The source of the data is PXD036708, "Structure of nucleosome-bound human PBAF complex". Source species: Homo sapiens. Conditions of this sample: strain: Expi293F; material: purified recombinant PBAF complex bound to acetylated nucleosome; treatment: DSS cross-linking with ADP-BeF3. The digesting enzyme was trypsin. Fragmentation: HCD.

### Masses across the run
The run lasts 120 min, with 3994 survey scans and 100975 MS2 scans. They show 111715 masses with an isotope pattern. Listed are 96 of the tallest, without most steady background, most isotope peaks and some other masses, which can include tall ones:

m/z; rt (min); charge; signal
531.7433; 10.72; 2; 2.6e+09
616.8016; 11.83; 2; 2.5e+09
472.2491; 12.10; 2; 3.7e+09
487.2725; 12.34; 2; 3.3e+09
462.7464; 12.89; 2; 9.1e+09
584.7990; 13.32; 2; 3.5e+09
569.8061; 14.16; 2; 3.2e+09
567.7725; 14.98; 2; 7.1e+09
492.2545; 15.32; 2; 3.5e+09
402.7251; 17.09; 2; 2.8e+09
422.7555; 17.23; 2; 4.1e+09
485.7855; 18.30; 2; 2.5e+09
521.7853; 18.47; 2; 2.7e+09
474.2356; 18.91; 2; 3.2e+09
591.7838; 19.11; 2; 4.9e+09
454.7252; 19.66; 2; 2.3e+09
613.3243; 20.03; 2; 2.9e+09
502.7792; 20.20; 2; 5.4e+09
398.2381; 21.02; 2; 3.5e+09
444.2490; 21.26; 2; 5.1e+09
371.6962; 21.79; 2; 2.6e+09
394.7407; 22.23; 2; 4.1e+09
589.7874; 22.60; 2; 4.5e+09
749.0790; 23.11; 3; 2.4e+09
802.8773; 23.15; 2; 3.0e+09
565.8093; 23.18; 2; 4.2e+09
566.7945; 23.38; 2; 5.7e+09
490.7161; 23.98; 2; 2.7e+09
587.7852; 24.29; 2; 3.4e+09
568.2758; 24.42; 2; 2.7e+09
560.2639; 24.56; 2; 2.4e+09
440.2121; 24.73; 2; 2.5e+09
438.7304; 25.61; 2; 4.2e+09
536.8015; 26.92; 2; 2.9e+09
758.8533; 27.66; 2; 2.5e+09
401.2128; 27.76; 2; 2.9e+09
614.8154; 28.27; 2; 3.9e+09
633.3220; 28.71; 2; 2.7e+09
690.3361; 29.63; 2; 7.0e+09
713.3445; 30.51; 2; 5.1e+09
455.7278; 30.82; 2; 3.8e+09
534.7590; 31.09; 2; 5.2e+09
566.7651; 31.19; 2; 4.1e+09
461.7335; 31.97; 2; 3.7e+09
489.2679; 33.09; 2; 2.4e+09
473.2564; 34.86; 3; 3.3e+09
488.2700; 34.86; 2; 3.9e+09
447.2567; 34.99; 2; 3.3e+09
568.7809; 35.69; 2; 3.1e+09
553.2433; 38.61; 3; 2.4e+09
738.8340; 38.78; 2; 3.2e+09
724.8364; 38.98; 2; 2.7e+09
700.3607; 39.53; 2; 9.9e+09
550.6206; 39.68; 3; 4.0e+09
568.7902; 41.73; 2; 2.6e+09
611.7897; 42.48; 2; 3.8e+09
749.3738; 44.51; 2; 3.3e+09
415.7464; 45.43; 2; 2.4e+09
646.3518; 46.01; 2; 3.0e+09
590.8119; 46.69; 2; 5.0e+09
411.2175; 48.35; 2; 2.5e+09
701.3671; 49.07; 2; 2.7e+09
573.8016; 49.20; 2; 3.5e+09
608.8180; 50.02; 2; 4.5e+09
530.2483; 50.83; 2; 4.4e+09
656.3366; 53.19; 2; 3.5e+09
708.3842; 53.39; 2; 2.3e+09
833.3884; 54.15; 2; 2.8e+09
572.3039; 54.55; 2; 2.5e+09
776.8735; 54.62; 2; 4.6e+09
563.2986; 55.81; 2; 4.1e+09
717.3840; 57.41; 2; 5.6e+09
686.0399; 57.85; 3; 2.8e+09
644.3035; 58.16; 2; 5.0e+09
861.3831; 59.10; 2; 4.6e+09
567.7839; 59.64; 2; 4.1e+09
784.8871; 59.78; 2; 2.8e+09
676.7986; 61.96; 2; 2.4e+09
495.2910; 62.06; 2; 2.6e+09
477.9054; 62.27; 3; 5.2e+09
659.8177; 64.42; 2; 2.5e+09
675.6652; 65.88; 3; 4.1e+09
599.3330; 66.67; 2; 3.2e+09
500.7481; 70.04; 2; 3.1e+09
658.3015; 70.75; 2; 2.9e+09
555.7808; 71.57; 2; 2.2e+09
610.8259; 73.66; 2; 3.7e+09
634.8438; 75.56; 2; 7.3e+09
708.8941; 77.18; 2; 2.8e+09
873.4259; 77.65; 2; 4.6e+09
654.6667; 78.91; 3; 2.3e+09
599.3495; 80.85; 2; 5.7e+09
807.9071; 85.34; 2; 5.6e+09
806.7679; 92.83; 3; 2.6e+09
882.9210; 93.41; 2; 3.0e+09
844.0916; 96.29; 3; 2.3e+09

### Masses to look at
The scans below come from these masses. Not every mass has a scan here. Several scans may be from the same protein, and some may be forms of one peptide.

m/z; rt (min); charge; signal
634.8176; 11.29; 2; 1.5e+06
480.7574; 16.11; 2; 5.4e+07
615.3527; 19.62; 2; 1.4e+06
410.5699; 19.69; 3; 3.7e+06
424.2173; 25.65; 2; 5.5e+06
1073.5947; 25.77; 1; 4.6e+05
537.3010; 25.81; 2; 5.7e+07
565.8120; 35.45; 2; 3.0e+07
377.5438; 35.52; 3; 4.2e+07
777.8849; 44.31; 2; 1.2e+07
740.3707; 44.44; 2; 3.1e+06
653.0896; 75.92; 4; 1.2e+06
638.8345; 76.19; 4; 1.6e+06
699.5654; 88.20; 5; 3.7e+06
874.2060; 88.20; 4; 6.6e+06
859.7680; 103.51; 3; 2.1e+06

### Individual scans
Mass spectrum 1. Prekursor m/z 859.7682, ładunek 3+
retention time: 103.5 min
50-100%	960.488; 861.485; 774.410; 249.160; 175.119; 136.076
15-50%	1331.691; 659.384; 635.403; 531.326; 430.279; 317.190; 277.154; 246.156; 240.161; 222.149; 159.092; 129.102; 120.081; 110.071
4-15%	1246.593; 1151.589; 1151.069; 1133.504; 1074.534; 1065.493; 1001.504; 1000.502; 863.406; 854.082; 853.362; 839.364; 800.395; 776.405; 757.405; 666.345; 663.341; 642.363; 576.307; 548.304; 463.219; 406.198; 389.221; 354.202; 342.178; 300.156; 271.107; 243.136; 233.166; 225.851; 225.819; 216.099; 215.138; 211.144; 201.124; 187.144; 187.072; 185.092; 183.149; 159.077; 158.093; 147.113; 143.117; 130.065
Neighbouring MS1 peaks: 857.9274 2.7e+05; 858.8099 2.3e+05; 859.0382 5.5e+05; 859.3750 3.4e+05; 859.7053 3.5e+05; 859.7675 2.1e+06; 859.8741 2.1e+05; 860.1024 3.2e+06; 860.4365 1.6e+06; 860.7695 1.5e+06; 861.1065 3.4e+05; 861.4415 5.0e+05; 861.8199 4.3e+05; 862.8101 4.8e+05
Suggested sequence: YIEGLSAESNSISKWD(-h2o)QTLAARR (confidence 0.10); alternatively YIEGLSAESNSISKWDQT(-h2o)LAARR (confidence 0.10); alternatively YIEGLSAESNSIS(-h2o)KWDQTLAARR (confidence 0.10); alternatively YIEGLSAESNS(-h2o)ISKWDQTLAARR (confidence 0.05)
The fragments leave the site open.
Protein: Protein polybromo-1 (PBRM1, Q86U86), if the peptide is right
Marked peaks (top candidate):
| m/z | ion |
|---|---|
| 136.076 | imm(Y) |
| 158.093 | y1-17 |
| 159.092 | imm(W) |
| 175.119 | y1 |
| 249.160 | a2 |
| 277.154 | b2 |
| 300.156 | internal-IEG |
| 406.198 | b3 |
| 463.219 | b4 |
| 548.304 | a5 |
| 576.307 | b5 |
| 663.341 | b6 |
| 757.405 | y13^2 |
| 854.082 | precursor-17^3 |
| 863.406 | b8 |
| 1001.504 | y18^2 |
| 1133.504 | b11-18 |
| 1151.069 | y21^2 |
| 1246.593 | b12-18 |

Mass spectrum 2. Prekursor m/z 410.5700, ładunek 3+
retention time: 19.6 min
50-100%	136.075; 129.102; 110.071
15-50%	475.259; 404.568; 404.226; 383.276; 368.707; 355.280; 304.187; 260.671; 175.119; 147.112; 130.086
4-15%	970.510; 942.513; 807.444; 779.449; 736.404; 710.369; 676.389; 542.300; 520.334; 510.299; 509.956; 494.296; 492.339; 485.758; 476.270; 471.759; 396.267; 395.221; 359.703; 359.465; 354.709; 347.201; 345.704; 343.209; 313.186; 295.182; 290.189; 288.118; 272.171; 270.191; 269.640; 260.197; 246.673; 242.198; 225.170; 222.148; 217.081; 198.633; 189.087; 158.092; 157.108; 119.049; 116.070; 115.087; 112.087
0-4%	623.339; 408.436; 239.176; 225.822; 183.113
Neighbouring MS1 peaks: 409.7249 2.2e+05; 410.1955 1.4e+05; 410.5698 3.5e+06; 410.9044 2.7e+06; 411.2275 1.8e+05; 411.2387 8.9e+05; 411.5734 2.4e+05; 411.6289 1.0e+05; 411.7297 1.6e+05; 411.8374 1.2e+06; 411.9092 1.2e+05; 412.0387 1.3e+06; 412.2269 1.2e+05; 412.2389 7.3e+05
Suggested sequence: RLLHSEAYLK (confidence 0.99)
Protein: Protein polybromo-1 (PBRM1, Q86U86)
Marked peaks:
| m/z | ion |
|---|---|
| 110.071 | imm(H) |
| 112.087 | imm(R-17) |
| 129.102 | y1-18 |
| 130.086 | y1-17 |
| 136.075 | imm(Y) |
| 147.112 | y1 |
| 189.087 | internal-SE-28 |
| 217.081 | internal-SE |
| 242.198 | a2 |
| 260.197 | y2 |
| 260.671 | b4^2 |
| 270.191 | b2 |
| 288.118 | internal-SEA |
| 295.182 | b5-18^2 |
| 304.187 | b5^2 |
| 355.280 | a3 |
| 359.703 | b6-18^2 |
| 368.707 | b6^2 |
| 383.276 | b3 |
| 395.221 | b7-18^2 |
| 404.226 | b7^2 |
| 404.568 | precursor-18^3 |
| 471.759 | y8-18^2 |
| 485.758 | b8^2 |
| 492.339 | a4 |
| 494.296 | y4 |
| 520.334 | b4 |
| 542.300 | b9^2 |
| 623.339 | y5 |
| 710.369 | y6 |
| 736.404 | b6 |
| 779.449 | a7 |
| 807.444 | b7 |
| 942.513 | a8 |
| 970.510 | b8 |

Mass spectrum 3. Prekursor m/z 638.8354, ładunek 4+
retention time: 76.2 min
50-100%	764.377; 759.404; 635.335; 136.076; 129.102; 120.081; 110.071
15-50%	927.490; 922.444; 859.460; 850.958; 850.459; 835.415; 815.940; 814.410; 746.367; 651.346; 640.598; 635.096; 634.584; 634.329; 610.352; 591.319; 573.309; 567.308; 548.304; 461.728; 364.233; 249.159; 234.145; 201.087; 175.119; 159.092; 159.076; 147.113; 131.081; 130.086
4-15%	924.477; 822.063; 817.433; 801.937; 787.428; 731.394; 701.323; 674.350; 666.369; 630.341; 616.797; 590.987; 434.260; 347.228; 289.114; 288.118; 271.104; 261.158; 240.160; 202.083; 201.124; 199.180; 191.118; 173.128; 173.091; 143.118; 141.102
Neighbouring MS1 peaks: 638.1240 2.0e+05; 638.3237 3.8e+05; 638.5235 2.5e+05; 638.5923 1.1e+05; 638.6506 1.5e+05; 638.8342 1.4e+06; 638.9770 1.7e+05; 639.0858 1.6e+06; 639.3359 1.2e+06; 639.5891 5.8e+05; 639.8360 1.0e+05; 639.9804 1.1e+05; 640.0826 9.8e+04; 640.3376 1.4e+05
Suggested sequence: LLHSEAYLKYIEGLSAESNSISK (confidence 0.99)
Protein: Protein polybromo-1 (PBRM1, Q86U86)
Marked peaks:
| m/z | ion |
|---|---|
| 110.071 | imm(H) |
| 129.102 | y1-18 |
| 130.086 | y1-17 |
| 131.081 | internal-SA-28 |
| 136.076 | imm(Y) |
| 147.113 | y1 |
| 159.076 | internal-SA |
| 173.091 | internal-EA-28 |
| 173.128 | internal-LS-28 |
| 199.180 | a2 |
| 201.087 | internal-EA |
| 201.124 | internal-LS |
| 202.083 | internal-SN |
| 234.145 | y2 |
| 271.104 | internal-SNS-18 |
| 288.118 | internal-SEA |
| 289.114 | internal-SNS |
| 347.228 | y3 |
| 364.233 | b3 |
| 434.260 | y4 |
| 461.728 | y9^2 |
| 548.304 | y5 |
| 573.309 | b15^3 |
| 634.329 | precursor-18^4 |
| 634.584 | precursor-17^4 |
| 635.335 | y6 |
| 651.346 | b6 |
| 666.369 | b11^2 |
| 746.367 | y7-18 |
| 759.404 | b13^2 |
| 764.377 | y7 |
| 814.410 | b7 |
| 815.940 | b14^2 |
| 835.415 | y8 |
| 850.459 | b15-18^2 |
| 850.958 | b15-18^2 M+1 |
| 859.460 | b15^2 |
| 922.444 | y9 |
| 927.490 | b8 |

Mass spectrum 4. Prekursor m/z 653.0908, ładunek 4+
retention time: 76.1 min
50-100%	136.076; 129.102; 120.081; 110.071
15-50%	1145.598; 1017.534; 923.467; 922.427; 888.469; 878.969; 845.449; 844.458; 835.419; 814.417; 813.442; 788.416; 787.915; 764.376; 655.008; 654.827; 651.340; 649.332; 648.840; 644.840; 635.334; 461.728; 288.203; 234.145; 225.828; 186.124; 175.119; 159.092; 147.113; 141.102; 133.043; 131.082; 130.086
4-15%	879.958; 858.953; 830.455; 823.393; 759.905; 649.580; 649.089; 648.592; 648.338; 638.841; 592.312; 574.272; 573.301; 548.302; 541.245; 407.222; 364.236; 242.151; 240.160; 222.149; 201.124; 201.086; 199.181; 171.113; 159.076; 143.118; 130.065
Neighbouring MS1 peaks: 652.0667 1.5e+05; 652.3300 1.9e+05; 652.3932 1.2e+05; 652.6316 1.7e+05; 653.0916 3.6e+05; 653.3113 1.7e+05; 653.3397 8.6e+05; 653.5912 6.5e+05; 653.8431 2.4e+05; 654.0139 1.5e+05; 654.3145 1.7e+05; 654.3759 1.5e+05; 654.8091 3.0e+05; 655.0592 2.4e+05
Compared with scan 3, the neutral mass is about 57.02 Da heavier. The peaks in common include that scan's b7, y1, y2, y5, y6, y7, y8 and y9^2. Shifted by that mass, divided by the ion's charge: scan 3's b13^2 to 787.915, b14^2 to 844.458, b15^3 to 592.312.
Suggested sequence: LLHSEAYLK(cam)YIEGLSAESNSISK (confidence 0.55); alternatively LLHSEAYLKYIE(cam)GLSAESNSISK (confidence 0.10)
The fragments leave the site open.
Protein: Protein polybromo-1 (PBRM1, Q86U86), if the peptide is right
Marked peaks (top candidate):
| m/z | ion |
|---|---|
| 110.071 | imm(H) |
| 129.102 | y1-18 |
| 130.086 | y1-17 |
| 136.076 | imm(Y) |
| 147.113 | y1 |
| 199.181 | a2 |
| 234.145 | y2 |
| 364.236 | b3 |
| 461.728 | y9^2 |
| 548.302 | y5 |
| 592.312 | b15^3 |
| 635.334 | y6 |
| 648.592 | precursor-18^4 |
| 648.840 | precursor-17^4 |
| 649.089 | precursor-17^4 M+1 |
| 651.340 | b6 |
| 764.376 | y7 |
| 787.915 | b13^2 |
| 788.416 | b13^2 M+1 |
| 814.417 | b7 |
| 835.419 | y8 |
| 844.458 | b14^2 |
| 878.969 | b15-18^2 |
| 1017.534 | y10-18 |

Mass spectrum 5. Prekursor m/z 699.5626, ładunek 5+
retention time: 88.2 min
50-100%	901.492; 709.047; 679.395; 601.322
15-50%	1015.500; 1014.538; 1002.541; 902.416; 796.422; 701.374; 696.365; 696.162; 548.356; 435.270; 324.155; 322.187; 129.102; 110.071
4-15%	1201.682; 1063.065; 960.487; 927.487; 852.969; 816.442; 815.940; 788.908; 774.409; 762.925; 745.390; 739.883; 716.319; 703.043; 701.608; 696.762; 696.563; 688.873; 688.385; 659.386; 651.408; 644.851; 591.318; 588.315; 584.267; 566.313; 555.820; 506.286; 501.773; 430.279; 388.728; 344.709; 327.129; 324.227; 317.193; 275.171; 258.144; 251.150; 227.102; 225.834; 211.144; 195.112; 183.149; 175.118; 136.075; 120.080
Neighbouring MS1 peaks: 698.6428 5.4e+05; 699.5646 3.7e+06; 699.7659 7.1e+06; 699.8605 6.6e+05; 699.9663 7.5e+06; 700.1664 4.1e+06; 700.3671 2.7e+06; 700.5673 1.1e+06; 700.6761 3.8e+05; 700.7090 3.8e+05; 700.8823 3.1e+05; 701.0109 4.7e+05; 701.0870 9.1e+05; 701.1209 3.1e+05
Suggested sequence: LLHSEAYLKYIEGLSAESNSISKWDQTLAAR (confidence 0.90)
Protein: Protein polybromo-1 (PBRM1, Q86U86)
Marked peaks:
| m/z | ion |
|---|---|
| 110.071 | imm(H) |
| 136.075 | imm(Y) |
| 175.118 | y1 |
| 258.144 | internal-GLS |
| 317.193 | y3 |
| 430.279 | y4 |
| 588.315 | y10^2 |
| 601.322 | b10-17^2 |
| 644.851 | y11^2 |
| 659.386 | y6 |
| 696.162 | precursor-17^5 |
| 696.365 | precursor-17^5 M+1 |
| 696.563 | precursor-17^5 M+2 |
| 696.762 | precursor-17^5 M+3 |
| 745.390 | y13^2 |
| 774.409 | y7 |
| 788.908 | y14^2 |
| 815.940 | b14^2 |
| 816.442 | b14^2 M+1 |
| 927.487 | b8 |
| 960.487 | y8 |

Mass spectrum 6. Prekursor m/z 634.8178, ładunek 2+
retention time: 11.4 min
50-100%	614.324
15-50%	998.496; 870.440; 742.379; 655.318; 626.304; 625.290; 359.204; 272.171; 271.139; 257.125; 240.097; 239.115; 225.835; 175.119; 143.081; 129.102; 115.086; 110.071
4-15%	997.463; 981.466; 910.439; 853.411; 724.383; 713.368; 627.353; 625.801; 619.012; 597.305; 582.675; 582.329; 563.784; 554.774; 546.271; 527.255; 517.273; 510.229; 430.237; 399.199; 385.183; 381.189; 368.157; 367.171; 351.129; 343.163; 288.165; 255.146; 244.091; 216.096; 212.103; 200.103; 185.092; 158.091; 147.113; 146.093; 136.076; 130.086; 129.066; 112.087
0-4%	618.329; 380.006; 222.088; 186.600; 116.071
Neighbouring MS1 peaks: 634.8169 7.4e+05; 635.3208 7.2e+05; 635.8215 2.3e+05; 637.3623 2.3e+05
Suggested sequence: AAQQQQPSASPR (confidence 0.99)
Protein: Protein polybromo-1 (PBRM1, Q86U86)
Marked peaks:
| m/z | ion |
|---|---|
| 112.087 | imm(R-17) |
| 115.086 | a2 |
| 143.081 | b2 |
| 158.091 | y1-17 |
| 175.119 | y1 |
| 185.092 | internal-PS |
| 200.103 | internal-AQ |
| 255.146 | y2-17 |
| 257.125 | internal-QQ |
| 271.139 | b3 |
| 272.171 | y2 |
| 343.163 | internal-PSAS |
| 359.204 | y3 |
| 381.189 | b4-18 |
| 385.183 | internal-QQQ |
| 399.199 | b4 |
| 430.237 | y4 |
| 510.229 | b5-17 |
| 517.273 | y5 |
| 527.255 | b5 |
| 554.774 | y10-18^2 |
| 563.784 | y10^2 |
| 597.305 | y6-17 |
| 614.324 | y6 |
| 626.304 | precursor-17^2 |
| 655.318 | b6 |
| 742.379 | y7 |
| 853.411 | y8-17 |
| 870.440 | y8 |
| 910.439 | b9 |
| 981.466 | y9-17 |
| 997.463 | b10 |
| 998.496 | y9 |

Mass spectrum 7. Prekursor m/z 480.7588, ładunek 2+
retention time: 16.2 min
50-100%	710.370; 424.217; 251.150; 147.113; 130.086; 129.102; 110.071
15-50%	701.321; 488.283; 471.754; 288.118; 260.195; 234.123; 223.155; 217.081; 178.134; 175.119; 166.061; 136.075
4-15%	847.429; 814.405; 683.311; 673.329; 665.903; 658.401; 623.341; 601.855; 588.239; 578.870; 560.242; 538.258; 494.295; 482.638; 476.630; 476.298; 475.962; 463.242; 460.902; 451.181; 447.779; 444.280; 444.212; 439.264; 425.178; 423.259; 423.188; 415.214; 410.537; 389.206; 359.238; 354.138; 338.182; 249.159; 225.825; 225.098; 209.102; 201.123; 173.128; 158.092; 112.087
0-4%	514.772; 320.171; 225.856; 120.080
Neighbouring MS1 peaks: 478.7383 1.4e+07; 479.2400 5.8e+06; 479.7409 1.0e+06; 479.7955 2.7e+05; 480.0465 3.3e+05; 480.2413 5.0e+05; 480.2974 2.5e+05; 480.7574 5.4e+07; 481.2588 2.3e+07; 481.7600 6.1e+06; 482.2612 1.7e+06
Relative to scan 2, the neutral mass is about 269.19 Da lighter. Recurring here: that scan's y1, y2, y4, y5 and y6. Shifted by that mass: that scan's b4 to 251.150 (b2 here), b7 to 538.258 (b5 here), b8 to 701.321 (b6 here).
Suggested sequence: LHSEAYLK (confidence 0.99)
Protein: Protein polybromo-1 (PBRM1, Q86U86)
Marked peaks:
| m/z | ion |
|---|---|
| 110.071 | imm(H) |
| 129.102 | y1-18 |
| 130.086 | y1-17 |
| 136.075 | imm(Y) |
| 147.113 | y1 |
| 217.081 | internal-SE |
| 223.155 | a2 |
| 225.098 | internal-HS |
| 251.150 | b2 |
| 260.195 | y2 |
| 288.118 | internal-SEA |
| 320.171 | b3-18 |
| 338.182 | b3 |
| 354.138 | internal-HSE |
| 415.214 | y7-18^2 |
| 423.259 | y3 |
| 424.217 | y7^2 |
| 425.178 | internal-HSEA |
| 451.181 | internal-SEAY |
| 471.754 | precursor-18^2 |
| 494.295 | y4 |
| 538.258 | b5 |
| 623.341 | y5 |
| 673.329 | a6 |
| 683.311 | b6-18 |
| 701.321 | b6 |
| 710.370 | y6 |
| 814.405 | b7 |
| 847.429 | y7 |

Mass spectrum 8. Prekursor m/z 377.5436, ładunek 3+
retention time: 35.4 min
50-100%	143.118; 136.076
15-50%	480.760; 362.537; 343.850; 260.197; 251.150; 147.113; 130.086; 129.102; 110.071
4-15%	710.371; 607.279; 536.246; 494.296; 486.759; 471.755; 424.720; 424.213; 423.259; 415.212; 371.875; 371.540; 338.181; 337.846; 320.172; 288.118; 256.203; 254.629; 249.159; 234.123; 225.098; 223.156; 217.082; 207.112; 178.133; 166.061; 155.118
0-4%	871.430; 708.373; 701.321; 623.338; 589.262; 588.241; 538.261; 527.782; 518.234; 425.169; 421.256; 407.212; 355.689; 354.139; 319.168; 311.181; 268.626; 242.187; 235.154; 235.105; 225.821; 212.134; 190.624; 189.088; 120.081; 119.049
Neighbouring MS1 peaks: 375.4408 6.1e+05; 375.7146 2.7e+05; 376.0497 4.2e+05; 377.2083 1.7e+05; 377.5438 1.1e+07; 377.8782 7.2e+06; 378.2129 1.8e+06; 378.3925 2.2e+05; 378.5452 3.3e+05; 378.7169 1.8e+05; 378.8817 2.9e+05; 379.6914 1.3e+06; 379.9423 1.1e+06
Against scan 2, the neutral mass is about 99.08 Da lighter. Recurring here: that scan's y1, y2, y4, y5 and y6. Shifted by that mass, divided by the ion's charge: scan 2's b4 to 421.256 (b3 here), b6^2 to 319.168 (b5^2 here), b7 to 708.373 (b6 here), b8 to 871.430 (b7 here).
Suggested sequence: (cam)-LLHSEAYLK (confidence 0.85)
Protein: Protein polybromo-1 (PBRM1, Q86U86)
Marked peaks:
| m/z | ion |
|---|---|
| 110.071 | imm(H) |
| 129.102 | y1-18 |
| 130.086 | y1-17 |
| 136.076 | imm(Y) |
| 143.118 | a1 |
| 147.113 | y1 |
| 189.088 | internal-SE-28 |
| 207.112 | internal-AY-28 |
| 212.134 | y3^2 |
| 217.082 | internal-SE |
| 223.156 | internal-LH-28 |
| 225.098 | internal-HS |
| 235.105 | internal-AY |
| 242.187 | y2-18 |
| 251.150 | internal-LH |
| 256.203 | a2 |
| 260.197 | y2 |
| 288.118 | internal-SEA |
| 319.168 | b5^2 |
| 320.172 | internal-LHS-18 |
| 338.181 | internal-LHS |
| 354.139 | internal-HSE |
| 355.689 | y6^2 |
| 371.540 | precursor-18^3 |
| 371.875 | precursor-18^3 M+1 |
| 415.212 | y7-18^2 |
| 421.256 | b3 |
| 423.259 | y3 |
| 471.755 | y8-18^2 |
| 480.760 | y8^2 |
| 494.296 | y4 |
| 623.338 | y5 |
| 708.373 | b6 |
| 710.371 | y6 |
| 871.430 | b7 |

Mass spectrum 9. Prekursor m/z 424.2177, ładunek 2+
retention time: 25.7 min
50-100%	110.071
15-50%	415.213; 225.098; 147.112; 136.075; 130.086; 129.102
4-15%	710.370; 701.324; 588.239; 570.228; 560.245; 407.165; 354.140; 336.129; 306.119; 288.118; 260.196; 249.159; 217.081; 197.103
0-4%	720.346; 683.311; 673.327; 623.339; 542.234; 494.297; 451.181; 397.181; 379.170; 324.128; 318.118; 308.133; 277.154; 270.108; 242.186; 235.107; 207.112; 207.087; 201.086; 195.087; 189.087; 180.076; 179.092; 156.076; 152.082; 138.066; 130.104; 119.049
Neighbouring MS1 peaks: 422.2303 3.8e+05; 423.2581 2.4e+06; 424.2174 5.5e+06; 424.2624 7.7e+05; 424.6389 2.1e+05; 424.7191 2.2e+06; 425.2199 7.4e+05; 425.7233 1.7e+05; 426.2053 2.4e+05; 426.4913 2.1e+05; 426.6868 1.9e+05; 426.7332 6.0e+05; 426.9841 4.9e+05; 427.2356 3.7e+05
Relative to scan 7, this peptide measures about 113.08 Da lighter. The peaks in common include scan 7's y1, y2, y4, y5 and y6. Shifted by that mass: scan 7's b3 to 225.098 (b2 here), b6 to 588.239 (b5 here), b7 to 701.324 (b6 here).
Suggested sequence: HSEAYLK (confidence 0.98)
Protein: Protein polybromo-1 (PBRM1, Q86U86)
Marked peaks:
| m/z | ion |
|---|---|
| 110.071 | imm(H) |
| 129.102 | y1-18 |
| 130.086 | y1-17 |
| 130.104 | y1-18 M+1 |
| 136.075 | imm(Y) |
| 147.112 | y1 |
| 189.087 | internal-SE-28 |
| 197.103 | a2 |
| 201.086 | internal-EA |
| 207.087 | b2-18 |
| 207.112 | internal-AY-28 |
| 217.081 | internal-SE |
| 225.098 | b2 |
| 235.107 | internal-AY |
| 242.186 | y2-18 |
| 249.159 | internal-YL-28 |
| 260.196 | y2 |
| 270.108 | internal-SEA-18 |
| 277.154 | internal-YL |
| 288.118 | internal-SEA |
| 336.129 | b3-18 |
| 354.140 | b3 |
| 407.165 | b4-18 |
| 415.213 | precursor-18^2 |
| 451.181 | internal-SEAY |
| 494.297 | y4 |
| 560.245 | a5 |
| 570.228 | b5-18 |
| 588.239 | b5 |
| 623.339 | y5 |
| 673.327 | a6 |
| 683.311 | b6-18 |
| 701.324 | b6 |
| 710.370 | y6 |

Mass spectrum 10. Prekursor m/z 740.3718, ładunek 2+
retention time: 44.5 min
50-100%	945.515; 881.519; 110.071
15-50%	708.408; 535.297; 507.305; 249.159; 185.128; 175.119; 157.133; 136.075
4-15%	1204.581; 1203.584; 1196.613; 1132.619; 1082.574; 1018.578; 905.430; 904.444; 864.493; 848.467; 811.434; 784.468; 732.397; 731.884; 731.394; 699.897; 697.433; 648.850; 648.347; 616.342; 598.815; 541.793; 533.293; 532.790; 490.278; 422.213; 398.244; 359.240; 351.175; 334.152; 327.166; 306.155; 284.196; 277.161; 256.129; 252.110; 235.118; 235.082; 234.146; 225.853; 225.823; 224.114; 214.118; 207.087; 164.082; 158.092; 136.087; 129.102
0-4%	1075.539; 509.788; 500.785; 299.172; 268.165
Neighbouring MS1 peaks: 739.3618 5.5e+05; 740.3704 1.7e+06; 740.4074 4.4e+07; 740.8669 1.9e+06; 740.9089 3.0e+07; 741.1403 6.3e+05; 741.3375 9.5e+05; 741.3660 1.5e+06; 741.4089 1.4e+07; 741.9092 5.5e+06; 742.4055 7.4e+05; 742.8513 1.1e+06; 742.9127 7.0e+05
Suggested sequence: unassigned

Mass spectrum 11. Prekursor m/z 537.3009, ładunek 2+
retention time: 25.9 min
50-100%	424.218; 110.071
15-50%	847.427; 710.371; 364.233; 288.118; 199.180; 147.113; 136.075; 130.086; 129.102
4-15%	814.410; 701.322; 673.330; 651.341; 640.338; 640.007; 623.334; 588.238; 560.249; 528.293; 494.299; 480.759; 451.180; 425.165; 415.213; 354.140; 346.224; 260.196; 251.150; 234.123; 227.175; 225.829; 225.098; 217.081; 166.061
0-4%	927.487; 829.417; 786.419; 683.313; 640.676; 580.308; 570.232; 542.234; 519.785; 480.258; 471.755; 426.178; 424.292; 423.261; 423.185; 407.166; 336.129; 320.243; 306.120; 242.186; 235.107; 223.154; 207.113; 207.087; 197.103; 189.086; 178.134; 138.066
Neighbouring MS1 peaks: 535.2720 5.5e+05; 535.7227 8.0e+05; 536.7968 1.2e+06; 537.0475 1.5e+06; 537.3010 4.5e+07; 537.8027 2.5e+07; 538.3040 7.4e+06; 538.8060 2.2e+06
Against scan 8, this peptide measures about 57.02 Da lighter. Recurring here: scan 8's y1, y2, y3, y4, y5, y6 and y8^2. Moved by the same mass: that scan's b3 to 364.233, b6 to 651.341, b7 to 814.410.
Suggested sequence: LLHSEAYLK (confidence 0.99)
Protein: Protein polybromo-1 (PBRM1, Q86U86)
Marked peaks:
| m/z | ion |
|---|---|
| 110.071 | imm(H) |
| 129.102 | y1-18 |
| 130.086 | y1-17 |
| 136.075 | imm(Y) |
| 147.113 | y1 |
| 189.086 | internal-SE-28 |
| 197.103 | internal-HS-28 |
| 199.180 | a2 |
| 207.087 | internal-HS-18 |
| 207.113 | internal-AY-28 |
| 217.081 | internal-SE |
| 223.154 | internal-LH-28 |
| 225.098 | internal-HS |
| 227.175 | b2 |
| 235.107 | internal-AY |
| 242.186 | y2-18 |
| 251.150 | internal-LH |
| 260.196 | y2 |
| 288.118 | internal-SEA |
| 336.129 | internal-HSE-18 |
| 346.224 | b3-18 |
| 354.140 | internal-HSE |
| 364.233 | b3 |
| 415.213 | y7-18^2 |
| 423.261 | y3 |
| 424.218 | y7^2 |
| 451.180 | internal-SEAY |
| 471.755 | y8-18^2 |
| 480.759 | y8^2 |
| 494.299 | y4 |
| 528.293 | precursor-18^2 |
| 580.308 | b5 |
| 623.334 | y5 |
| 651.341 | b6 |
| 710.371 | y6 |
| 814.410 | b7 |
| 829.417 | y7-18 |
| 847.427 | y7 |
| 927.487 | b8 |

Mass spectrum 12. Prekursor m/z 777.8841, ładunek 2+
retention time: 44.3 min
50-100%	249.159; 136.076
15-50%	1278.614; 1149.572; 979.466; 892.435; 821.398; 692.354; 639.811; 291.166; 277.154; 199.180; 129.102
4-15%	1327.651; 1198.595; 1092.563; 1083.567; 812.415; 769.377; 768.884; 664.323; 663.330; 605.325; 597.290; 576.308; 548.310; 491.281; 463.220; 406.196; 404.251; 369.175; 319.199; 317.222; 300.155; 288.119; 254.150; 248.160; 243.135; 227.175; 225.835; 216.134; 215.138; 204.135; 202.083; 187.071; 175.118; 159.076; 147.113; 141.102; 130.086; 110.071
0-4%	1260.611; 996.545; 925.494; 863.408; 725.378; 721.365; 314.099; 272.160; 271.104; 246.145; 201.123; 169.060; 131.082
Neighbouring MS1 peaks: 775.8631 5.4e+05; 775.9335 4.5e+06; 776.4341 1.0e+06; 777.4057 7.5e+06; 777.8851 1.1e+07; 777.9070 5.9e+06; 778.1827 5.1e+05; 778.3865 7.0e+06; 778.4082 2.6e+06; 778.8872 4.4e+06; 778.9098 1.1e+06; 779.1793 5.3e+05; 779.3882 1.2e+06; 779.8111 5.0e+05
Suggested sequence: no confident match

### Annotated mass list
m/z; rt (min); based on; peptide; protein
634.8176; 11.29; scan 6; AAQQQQPSASPR; PBRM1
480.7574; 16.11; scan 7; LHSEAYLK; PBRM1
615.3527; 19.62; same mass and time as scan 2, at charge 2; RLLHSEAYLK; PBRM1
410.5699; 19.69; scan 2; RLLHSEAYLK; PBRM1
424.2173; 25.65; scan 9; HSEAYLK; PBRM1
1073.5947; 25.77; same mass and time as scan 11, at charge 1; LLHSEAYLK; PBRM1
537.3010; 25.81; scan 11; LLHSEAYLK; PBRM1
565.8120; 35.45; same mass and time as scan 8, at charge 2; (cam)-LLHSEAYLK; PBRM1
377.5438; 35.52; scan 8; (cam)-LLHSEAYLK; PBRM1
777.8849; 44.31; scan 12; unassigned; -
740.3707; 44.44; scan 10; unassigned; -
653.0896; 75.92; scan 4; LLHSEAYLK(cam)YIEGLSAESNSISK (uncertain); PBRM1, if the peptide is right
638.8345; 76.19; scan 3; LLHSEAYLKYIEGLSAESNSISK; PBRM1
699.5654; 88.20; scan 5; LLHSEAYLKYIEGLSAESNSISKWDQTLAAR; PBRM1
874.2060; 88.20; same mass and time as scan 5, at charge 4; LLHSEAYLKYIEGLSAESNSISKWDQTLAAR; PBRM1
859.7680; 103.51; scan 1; YIEGLSAESNSISKWD(-h2o)QTLAARR (only a guess); PBRM1, if the peptide is right

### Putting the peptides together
- Scans 2, 3, 5, 6, 7, 8, 9 and 11: 7 peptides of Protein polybromo-1 (PBRM1, Q86U86). These scans cover residues 1444-1455 and 1603-1634 of its 1689 residues. Scans 1 and 4 may belong here too.